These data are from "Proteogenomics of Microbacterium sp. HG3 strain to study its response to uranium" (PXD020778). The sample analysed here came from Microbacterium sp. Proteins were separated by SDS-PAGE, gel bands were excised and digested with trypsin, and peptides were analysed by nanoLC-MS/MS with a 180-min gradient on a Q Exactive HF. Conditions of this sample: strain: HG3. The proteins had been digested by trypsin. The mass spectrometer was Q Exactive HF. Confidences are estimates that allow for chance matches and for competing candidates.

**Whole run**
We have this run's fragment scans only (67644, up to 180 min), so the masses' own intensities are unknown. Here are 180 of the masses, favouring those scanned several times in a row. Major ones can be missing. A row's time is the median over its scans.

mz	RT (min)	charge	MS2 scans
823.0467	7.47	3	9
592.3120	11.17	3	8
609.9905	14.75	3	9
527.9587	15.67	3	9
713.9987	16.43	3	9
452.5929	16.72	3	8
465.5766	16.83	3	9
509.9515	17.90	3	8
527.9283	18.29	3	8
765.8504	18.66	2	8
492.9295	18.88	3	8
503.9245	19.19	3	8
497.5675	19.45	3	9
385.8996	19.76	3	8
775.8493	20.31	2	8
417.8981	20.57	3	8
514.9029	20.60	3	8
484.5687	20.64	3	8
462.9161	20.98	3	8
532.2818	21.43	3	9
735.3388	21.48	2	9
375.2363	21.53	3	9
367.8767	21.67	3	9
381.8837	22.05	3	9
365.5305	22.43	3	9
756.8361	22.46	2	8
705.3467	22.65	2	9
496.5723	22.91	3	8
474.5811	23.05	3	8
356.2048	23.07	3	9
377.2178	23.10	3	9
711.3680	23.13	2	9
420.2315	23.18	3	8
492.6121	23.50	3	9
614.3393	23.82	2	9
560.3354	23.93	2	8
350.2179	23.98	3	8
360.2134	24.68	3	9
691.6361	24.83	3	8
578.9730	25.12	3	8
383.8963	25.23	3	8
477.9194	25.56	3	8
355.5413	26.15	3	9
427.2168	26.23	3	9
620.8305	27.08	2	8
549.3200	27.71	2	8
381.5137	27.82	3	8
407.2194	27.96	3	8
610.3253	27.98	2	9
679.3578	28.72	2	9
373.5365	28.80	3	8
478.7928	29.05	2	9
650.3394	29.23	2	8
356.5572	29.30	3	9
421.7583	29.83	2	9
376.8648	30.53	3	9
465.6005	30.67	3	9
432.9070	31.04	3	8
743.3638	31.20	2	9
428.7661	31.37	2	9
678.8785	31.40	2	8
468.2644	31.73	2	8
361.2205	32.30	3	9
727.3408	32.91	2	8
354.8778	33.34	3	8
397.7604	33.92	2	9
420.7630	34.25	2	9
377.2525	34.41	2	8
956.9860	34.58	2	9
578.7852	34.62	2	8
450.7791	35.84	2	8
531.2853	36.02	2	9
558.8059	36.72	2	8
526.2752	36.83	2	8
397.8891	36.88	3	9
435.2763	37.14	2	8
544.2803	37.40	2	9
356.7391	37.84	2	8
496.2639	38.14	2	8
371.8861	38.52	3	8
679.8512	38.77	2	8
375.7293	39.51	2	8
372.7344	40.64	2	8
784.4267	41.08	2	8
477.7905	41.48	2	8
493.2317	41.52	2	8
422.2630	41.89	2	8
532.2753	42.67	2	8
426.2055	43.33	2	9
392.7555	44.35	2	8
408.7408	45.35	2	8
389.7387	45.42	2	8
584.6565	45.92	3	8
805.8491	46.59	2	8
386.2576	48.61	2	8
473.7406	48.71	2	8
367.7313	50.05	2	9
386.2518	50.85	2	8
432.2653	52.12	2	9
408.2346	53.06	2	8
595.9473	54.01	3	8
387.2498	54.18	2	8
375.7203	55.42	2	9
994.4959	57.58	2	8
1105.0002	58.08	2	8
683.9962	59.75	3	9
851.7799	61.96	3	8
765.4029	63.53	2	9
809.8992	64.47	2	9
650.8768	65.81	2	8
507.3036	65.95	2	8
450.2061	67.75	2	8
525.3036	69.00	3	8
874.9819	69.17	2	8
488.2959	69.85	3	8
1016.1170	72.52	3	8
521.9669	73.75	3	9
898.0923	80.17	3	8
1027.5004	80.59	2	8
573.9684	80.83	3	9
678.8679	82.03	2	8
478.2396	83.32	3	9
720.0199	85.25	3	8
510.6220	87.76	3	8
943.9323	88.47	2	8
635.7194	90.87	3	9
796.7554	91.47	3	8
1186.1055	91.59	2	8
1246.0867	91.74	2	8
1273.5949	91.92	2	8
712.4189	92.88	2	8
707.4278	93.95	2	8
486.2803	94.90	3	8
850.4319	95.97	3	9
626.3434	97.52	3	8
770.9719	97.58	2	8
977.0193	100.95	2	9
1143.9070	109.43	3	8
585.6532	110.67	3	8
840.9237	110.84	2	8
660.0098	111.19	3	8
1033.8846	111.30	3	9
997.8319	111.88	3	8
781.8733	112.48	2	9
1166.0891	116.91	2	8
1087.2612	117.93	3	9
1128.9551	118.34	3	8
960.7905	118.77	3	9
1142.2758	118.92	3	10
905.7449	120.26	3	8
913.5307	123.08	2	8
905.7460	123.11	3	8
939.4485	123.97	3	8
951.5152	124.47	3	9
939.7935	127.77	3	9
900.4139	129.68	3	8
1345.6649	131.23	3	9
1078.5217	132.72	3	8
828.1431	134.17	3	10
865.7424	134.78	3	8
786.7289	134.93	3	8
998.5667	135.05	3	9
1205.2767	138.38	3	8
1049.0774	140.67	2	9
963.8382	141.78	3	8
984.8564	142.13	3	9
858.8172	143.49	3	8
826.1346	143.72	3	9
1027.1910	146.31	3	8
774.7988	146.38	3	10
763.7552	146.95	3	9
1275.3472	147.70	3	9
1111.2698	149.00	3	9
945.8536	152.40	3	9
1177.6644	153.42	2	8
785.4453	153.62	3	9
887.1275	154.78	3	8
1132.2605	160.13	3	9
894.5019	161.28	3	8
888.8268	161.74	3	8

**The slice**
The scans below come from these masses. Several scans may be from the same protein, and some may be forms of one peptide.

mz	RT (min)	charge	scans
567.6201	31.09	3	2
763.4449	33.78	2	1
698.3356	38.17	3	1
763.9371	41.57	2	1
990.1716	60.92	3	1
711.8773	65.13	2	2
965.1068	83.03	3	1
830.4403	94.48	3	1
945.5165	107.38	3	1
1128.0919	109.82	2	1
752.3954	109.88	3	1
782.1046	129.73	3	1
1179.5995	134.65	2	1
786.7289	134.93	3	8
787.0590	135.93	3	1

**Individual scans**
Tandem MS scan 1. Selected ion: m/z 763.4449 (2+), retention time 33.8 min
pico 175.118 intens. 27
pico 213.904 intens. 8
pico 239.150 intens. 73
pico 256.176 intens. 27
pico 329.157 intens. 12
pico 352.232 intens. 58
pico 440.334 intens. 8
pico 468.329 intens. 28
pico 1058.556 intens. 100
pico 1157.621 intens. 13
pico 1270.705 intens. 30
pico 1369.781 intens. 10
Peak identities:
mz,ion
175.118,y1
1058.556,y11
1157.621,y12
1270.705,y13
256.176,b2
468.329,b4
329.157,y3-17
239.150,b2-17
352.232,b3-17
440.334,a4
Shortlist: {"VRIVPGSGTITVNGR": "60%", "VRLVPGSGTITVNGR": "30%"}

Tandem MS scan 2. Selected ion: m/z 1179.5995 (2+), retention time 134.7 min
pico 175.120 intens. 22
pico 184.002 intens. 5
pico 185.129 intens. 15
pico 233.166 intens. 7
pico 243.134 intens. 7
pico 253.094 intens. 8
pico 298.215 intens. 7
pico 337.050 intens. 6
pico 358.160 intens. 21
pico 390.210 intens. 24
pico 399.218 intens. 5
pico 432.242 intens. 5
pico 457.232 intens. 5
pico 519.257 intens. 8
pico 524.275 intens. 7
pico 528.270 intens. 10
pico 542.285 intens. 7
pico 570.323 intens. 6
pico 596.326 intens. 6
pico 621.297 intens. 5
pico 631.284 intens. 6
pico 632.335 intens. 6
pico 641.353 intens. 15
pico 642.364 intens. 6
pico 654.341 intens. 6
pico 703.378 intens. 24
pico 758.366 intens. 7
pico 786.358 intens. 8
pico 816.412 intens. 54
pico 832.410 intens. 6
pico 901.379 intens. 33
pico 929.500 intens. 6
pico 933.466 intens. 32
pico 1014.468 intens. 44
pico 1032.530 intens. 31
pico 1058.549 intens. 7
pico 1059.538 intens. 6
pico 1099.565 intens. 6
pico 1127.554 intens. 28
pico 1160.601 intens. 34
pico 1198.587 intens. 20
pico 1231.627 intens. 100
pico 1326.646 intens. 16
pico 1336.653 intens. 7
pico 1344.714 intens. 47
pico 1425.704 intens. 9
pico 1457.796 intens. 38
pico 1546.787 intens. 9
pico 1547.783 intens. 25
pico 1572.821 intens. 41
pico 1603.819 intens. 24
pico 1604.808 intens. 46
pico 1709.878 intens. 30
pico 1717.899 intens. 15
Peak identities:
mz,ion
175.120,y1
390.210,y3
519.257,y4
632.335,y5
703.378,y6
832.410,y7
933.466,y8
1032.530,y9
1160.601,y10
1231.627,y11
1344.714,y12
1457.796,y13
1572.821,y14
1709.878,y15
786.358,b6
901.379,b7
1014.468,b8
1127.554,b9
1198.587,b10
1326.646,b11
1425.704,b12
631.284,b5-18
233.166,a2
758.366,a6
185.129,internal-LA
243.134,internal-LE
253.094,internal-HD
298.215,internal-LLA
Shortlist: {"FIDSWHDLLAQVTEALESQR": "90%"}

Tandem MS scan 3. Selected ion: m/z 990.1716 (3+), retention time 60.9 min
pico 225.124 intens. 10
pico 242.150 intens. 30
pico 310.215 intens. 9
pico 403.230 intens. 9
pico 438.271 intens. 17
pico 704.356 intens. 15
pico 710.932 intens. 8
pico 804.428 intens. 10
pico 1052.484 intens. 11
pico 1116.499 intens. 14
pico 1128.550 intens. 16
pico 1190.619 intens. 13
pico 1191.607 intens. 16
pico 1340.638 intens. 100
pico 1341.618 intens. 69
Peak identities:
mz,ion
403.230,y3
704.356,y6
1128.550,y10
1340.638,y12
1191.607,y21^2+
242.150,b2
1190.619,b11
225.124,b2-17
310.215,internal-PVL
438.271,internal-PVLQ
Shortlist: {"IQGEGTFKETVPVLQPDGHMVATEVER picked at isotope +1": "90%"}

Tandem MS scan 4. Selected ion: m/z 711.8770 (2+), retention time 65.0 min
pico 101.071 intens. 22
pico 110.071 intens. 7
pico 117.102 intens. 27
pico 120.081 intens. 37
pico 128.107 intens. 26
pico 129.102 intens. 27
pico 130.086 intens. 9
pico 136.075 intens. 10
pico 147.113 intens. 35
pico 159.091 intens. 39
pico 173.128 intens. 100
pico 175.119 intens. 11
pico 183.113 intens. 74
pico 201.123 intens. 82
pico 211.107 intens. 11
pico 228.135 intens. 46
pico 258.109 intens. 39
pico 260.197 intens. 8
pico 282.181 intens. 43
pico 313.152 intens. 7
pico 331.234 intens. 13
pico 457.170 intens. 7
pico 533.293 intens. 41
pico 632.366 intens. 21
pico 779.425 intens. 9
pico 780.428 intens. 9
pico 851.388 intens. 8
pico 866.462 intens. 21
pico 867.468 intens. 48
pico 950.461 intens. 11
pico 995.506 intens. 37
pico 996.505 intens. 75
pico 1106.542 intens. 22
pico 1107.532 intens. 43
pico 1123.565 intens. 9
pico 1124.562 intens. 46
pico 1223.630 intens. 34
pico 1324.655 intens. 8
Peak identities:
mz,ion
147.113,y1
260.197,y2
331.234,y3
533.293,y5
632.366,y6
779.425,y7
866.462,y8
995.506,y9
1123.565,y10
201.123,b2
129.102,y1-18
130.086,y1-17
1106.542,y10-17
183.113,b2-18
282.181,b3-18
173.128,a2
228.135,internal-VQ
258.109,internal-QE
101.071,imm Q
120.081,imm F
Shortlist: {"VTVQESFVSDALK": "99%"}

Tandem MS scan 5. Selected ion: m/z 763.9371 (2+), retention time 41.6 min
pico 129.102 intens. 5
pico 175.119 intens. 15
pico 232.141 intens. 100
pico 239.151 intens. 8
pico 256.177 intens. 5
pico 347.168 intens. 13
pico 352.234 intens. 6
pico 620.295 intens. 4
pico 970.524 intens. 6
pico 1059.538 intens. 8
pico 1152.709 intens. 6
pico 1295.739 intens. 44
Peak identities:
mz,ion
175.119,y1
232.141,y2
347.168,y3
1059.538,y11
256.177,b2
1295.739,b13
239.151,b2-17
352.234,b3-17
Shortlist: {"VRIVPGSGTITVN(deam)GR": "70%", "VRLVPGSGTITVN(deam)GR": "15%"}

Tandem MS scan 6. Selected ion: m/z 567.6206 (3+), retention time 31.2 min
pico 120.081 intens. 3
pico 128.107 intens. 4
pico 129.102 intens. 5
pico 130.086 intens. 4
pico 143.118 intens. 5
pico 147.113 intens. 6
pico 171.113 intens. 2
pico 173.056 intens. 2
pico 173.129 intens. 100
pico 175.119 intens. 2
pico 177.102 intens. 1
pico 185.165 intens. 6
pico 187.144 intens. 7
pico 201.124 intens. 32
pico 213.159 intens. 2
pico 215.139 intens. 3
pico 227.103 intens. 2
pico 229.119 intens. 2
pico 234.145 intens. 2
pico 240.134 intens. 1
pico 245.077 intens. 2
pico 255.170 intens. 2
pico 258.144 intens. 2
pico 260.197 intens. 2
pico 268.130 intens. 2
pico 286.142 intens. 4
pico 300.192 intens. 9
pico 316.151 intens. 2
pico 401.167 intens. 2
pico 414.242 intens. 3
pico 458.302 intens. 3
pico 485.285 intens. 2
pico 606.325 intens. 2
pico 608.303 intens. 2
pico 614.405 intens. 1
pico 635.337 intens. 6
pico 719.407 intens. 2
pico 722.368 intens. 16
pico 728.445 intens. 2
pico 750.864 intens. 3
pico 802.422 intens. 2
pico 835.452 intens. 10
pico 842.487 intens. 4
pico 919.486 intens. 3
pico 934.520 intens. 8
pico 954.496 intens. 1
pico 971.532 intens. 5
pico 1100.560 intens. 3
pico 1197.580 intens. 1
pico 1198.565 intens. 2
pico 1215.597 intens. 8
Peak identities:
mz,ion
147.113,y1
260.197,y2
458.302,y4
614.405,y5
728.445,y6
842.487,y7
971.532,y8
1100.560,y9
1215.597,y10
608.303,y10^2+
750.864,y13^2+
201.124,b2
316.151,b3
129.102,y1-18
130.086,y1-17
954.496,y8-17
1197.580,y10-18
1198.565,y10-17
173.129,a2
143.118,internal-GI-28
171.113,internal-GI
173.056,internal-N(deam)G
187.144,internal-TL-28
215.139,internal-TL
229.119,internal-LN(deam)
245.077,internal-DE
286.142,internal-LN(deam)G
401.167,internal-N(deam)GID
Shortlist: {"SLN(deam)GIDEENNRPTLK": "99%"}

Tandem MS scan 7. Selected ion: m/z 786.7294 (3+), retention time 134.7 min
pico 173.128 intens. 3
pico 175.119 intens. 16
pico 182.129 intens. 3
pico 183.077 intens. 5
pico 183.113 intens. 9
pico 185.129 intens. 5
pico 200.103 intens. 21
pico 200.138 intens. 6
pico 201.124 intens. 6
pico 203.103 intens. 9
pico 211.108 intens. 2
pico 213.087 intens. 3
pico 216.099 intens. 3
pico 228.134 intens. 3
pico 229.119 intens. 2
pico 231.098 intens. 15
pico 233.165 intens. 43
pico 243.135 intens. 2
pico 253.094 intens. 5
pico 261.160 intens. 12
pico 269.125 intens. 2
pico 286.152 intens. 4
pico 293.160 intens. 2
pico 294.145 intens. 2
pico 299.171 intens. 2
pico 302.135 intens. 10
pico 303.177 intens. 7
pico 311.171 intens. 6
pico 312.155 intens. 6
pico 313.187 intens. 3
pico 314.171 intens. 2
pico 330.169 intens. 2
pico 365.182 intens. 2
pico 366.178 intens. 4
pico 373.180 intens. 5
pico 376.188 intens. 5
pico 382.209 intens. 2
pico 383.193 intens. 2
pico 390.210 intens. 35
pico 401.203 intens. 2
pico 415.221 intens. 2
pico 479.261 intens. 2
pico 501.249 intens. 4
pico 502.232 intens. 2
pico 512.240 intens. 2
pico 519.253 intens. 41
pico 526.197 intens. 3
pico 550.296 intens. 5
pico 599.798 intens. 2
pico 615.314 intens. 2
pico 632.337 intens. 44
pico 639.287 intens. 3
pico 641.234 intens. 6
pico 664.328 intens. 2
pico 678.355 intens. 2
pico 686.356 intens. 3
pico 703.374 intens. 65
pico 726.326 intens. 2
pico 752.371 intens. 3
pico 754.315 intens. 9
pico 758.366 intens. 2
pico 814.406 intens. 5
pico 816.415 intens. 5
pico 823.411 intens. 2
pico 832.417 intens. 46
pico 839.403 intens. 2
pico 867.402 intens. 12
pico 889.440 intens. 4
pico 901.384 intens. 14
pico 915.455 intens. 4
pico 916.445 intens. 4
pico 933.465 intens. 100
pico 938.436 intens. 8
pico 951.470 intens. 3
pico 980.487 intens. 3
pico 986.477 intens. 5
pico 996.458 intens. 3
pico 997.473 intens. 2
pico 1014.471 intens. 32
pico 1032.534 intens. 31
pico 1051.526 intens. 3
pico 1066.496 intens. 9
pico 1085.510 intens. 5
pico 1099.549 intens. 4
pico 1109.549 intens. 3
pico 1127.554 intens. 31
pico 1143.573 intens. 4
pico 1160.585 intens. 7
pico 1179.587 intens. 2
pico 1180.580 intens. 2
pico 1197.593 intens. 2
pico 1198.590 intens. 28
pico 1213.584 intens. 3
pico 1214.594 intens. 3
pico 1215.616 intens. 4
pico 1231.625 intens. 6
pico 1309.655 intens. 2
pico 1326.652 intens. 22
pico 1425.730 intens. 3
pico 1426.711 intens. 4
Same neutral mass as scan 2, in a different charge state and at about the same time. Recurring here: scan 2's y4, y5, y6, y7, y8, y9, y10 and y11.
Peak identities:
mz,ion
175.119,y1
303.177,y2
390.210,y3
519.253,y4
632.337,y5
703.374,y6
832.417,y7
933.465,y8
1032.534,y9
1160.585,y10
1231.625,y11
261.160,b2
376.188,b3
901.384,b7
1014.471,b8
1127.554,b9
1198.590,b10
599.798,b10^2+
1326.652,b11
1425.730,b12
286.152,y2-17
373.180,y3-17
615.314,y5-17
814.406,y7-18
915.455,y8-18
916.445,y8-17
1143.573,y10-17
1214.594,y11-17
996.458,b8-18
1109.549,b9-18
1180.580,b10-18
233.165,a2
986.477,a8
1179.587,prec^2+
173.128,internal-VT-28
183.113,internal-VT-18
185.129,internal-LA
200.103,internal-AQ
200.138,internal-QV-28
201.124,internal-VT
203.103,internal-TE-28
213.087,internal-TE-18
216.099,internal-SQ
228.134,internal-QV
229.119,internal-ID
231.098,internal-TE
243.135,internal-LE
253.094,internal-HD
299.171,internal-AQV
302.135,internal-TEA
312.155,internal-VTE-18
313.187,internal-LAQ
314.171,internal-EAL
330.169,internal-VTE
366.178,internal-HDL
401.203,internal-VTEA
415.221,internal-TEAL
479.261,internal-HDLL
502.232,internal-IDSW
Shortlist: {"FIDSWHDLLAQVTEALESQR": "99%"}

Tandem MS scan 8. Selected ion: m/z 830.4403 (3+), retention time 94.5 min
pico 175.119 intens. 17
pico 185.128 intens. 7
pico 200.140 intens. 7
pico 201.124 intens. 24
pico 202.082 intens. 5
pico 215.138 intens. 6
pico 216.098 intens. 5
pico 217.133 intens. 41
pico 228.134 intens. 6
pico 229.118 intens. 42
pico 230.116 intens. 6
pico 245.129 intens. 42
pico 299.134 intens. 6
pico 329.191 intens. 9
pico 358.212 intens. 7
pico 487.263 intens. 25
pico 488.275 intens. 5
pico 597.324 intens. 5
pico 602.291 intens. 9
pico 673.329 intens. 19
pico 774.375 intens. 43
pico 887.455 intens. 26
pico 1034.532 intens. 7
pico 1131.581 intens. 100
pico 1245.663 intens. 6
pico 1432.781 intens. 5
Peak identities:
mz,ion
175.119,y1
329.191,y3
487.263,y5
602.291,y6
673.329,y7
774.375,y8
887.455,y9
1034.532,y10
1131.581,y11
229.118,b2
597.324,b6-18
201.124,a2
200.140,internal-QV-28
215.138,internal-IT
216.098,internal-SQ
217.133,internal-PF-28
228.134,internal-QV
230.116,internal-QT
245.129,internal-PF
358.212,internal-LPF
Shortlist: {"VELSSVSQTQVSLPFITADASGPR": "90%"}

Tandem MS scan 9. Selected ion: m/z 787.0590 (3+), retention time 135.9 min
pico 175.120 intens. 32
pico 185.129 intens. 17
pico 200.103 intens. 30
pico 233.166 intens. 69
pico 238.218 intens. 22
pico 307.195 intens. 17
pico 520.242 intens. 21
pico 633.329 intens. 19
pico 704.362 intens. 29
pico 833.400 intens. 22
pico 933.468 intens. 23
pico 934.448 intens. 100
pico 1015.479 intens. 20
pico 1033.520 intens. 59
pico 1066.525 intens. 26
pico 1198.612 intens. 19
Compared with scan 2, the neutral mass is about 0.97 Da heavier. Recurring here: that scan's b10 and y1. Shifted by that mass: that scan's y6 to 704.362, y7 to 833.400, y8 to 934.448, y9 to 1033.520.
Peak identities:
mz,ion
175.120,y1
520.242,y4
633.329,y5
704.362,y6
833.400,y7
934.448,y8
1033.520,y9
1198.612,b10
233.166,a2
185.129,internal-LA
200.103,internal-AQ
Shortlist: {"FIDSWHDLLAQVTEALESQ(deam)R": "85%", "none of these": "15%"}

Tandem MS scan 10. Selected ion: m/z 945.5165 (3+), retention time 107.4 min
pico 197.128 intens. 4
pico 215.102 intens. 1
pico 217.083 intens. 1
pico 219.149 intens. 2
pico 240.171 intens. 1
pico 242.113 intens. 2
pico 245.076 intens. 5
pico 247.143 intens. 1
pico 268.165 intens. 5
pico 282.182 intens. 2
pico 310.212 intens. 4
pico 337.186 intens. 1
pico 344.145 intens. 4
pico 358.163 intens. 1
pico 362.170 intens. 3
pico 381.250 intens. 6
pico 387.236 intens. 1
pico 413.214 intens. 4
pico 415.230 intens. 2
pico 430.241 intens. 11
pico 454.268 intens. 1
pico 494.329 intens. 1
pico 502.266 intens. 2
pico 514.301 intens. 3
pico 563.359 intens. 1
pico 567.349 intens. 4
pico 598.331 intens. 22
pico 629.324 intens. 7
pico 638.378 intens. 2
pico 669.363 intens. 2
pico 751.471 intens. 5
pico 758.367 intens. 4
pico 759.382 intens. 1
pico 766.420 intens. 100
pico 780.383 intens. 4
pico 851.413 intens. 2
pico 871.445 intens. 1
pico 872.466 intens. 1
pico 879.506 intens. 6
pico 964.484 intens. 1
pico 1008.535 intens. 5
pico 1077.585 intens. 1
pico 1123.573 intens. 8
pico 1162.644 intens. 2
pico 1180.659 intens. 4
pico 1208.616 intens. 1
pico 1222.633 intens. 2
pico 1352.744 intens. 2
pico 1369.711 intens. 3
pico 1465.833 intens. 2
Peak identities:
mz,ion
430.241,y4
598.331,y6
669.363,y7
766.420,y8
879.506,y9
1123.573,y11
1222.633,y12
1369.711,y13
282.182,b3
381.250,b4
494.329,b5
751.471,b8
1352.744,b15
1465.833,b16
413.214,y4-17
563.359,b6-18
1180.659,b13-18
197.128,internal-PV
215.102,internal-VD
217.083,internal-DE-28
219.149,internal-FV-28
242.113,internal-SPG
245.076,internal-DE
247.143,internal-FV
268.165,internal-APV
310.212,internal-PVL
337.186,internal-PAPA
344.145,internal-VDE
358.163,internal-DEL
362.170,internal-FVD
454.268,internal-PVLSG
514.301,internal-PGLFV
567.349,internal-PVLSGI
Shortlist: {"IAPVLSGITGTTSPGLFVDELPAPAPSAR": "99%"}

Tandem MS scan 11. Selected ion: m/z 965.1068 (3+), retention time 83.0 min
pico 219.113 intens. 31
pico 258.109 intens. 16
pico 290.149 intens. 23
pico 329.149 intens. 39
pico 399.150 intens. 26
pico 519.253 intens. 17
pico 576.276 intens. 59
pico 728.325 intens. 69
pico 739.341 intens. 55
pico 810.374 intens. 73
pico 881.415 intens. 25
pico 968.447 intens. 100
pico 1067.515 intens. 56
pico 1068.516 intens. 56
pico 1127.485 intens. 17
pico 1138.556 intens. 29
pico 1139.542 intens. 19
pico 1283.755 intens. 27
Peak identities: no ion series assigned
Shortlist: none found

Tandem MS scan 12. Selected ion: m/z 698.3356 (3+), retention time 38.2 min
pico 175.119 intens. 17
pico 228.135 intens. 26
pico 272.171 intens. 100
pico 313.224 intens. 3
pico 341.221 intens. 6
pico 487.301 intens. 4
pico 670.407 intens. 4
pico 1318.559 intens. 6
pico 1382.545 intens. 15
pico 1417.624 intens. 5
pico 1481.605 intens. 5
Peak identities:
mz,ion
175.119,y1
272.171,y2
228.135,b3
341.221,b4
313.224,a4
Shortlist: {"GGLIVSC(cam)QAYPGEAM(ox)RDPR": "60%", "none of these": "40%"}

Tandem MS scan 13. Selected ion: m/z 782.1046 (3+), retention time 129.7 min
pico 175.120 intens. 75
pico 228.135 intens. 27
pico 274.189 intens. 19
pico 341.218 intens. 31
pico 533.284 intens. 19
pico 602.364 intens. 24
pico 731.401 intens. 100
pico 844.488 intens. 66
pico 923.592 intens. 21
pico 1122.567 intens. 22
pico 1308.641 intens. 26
Peak identities:
mz,ion
175.120,y1
274.189,y2
602.364,y5
731.401,y6
844.488,y7
1122.567,y9
1308.641,y11
228.135,b3
341.218,b4
Shortlist: {"LGGLLVQAGLIGEDYIENTIVR picked at isotope +1": "90%"}

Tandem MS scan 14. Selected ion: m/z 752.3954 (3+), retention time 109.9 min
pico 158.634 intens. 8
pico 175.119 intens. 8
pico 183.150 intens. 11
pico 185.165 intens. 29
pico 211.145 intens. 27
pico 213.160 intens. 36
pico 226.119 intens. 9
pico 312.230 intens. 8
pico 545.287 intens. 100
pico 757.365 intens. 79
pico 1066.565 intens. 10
Peak identities:
mz,ion
175.119,y1
545.287,y5
757.365,y7
1066.565,y10
213.160,b2
312.230,b3
185.165,a2
183.150,internal-PL-28
211.145,internal-PL
Shortlist: {"LVVALDFDGTASPLVPDPMAAR": "90%"}

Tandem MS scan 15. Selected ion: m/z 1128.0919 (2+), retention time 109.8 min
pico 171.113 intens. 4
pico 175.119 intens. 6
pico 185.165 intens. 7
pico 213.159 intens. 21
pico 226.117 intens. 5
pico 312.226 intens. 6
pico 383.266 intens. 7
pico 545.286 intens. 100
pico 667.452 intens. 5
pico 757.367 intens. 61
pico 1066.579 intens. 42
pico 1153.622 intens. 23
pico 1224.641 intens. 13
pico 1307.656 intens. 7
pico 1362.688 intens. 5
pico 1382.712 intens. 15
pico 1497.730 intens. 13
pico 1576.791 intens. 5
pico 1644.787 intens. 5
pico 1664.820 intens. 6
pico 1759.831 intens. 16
Same neutral mass as scan 14, in a different charge state and at about the same time. Shared peaks include that scan's b2, b3, y1, y5, y7 and y10.
Peak identities:
mz,ion
175.119,y1
545.286,y5
757.367,y7
1066.579,y10
1224.641,y12
1382.712,y14
1497.730,y15
1644.787,y16
1759.831,y17
213.159,b2
312.226,b3
383.266,b4
185.165,a2
171.113,internal-VA
Shortlist: {"LVVALDFDGTASPLVPDPMAAR": "99%"}

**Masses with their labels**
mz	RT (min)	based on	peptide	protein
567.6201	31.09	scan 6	SLN(deam)GIDEENNRPTLK	rpsI
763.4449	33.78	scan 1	VRIVPGSGTITVNGR (I or L uncertain)	rpsI
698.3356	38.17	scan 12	GGLIVSC(cam)QAYPGEAM(ox)RDPR (uncertain)	N-acetylmannosamine-6-phosphate 2-epimerase (A0ACD4B5P9), if the peptide is right
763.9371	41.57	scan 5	VRIVPGSGTITVN(deam)GR (I or L uncertain)	rpsI
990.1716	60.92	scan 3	IQGEGTFKETVPVLQPDGHMVATEVER picked at isotope +1	-
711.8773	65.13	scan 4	VTVQESFVSDALK	-
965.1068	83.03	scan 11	no label	-
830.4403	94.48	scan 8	VELSSVSQTQVSLPFITADASGPR	-
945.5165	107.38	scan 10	IAPVLSGITGTTSPGLFVDELPAPAPSAR	-
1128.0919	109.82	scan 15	LVVALDFDGTASPLVPDPMAAR	-
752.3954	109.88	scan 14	LVVALDFDGTASPLVPDPMAAR	-
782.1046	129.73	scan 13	LGGLLVQAGLIGEDYIENTIVR picked at isotope +1	-
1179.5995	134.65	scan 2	FIDSWHDLLAQVTEALESQR	-
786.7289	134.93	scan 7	FIDSWHDLLAQVTEALESQR	-
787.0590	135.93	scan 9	FIDSWHDLLAQVTEALESQ(deam)R	-

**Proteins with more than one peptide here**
- Scans 1, 5 and 6: 2 peptides of 30S ribosomal protein S9 (rpsI, A0ACD4B938, Microbacterium maritypicum). These scans cover residues 49-63 and 116-130 of its 161 residues.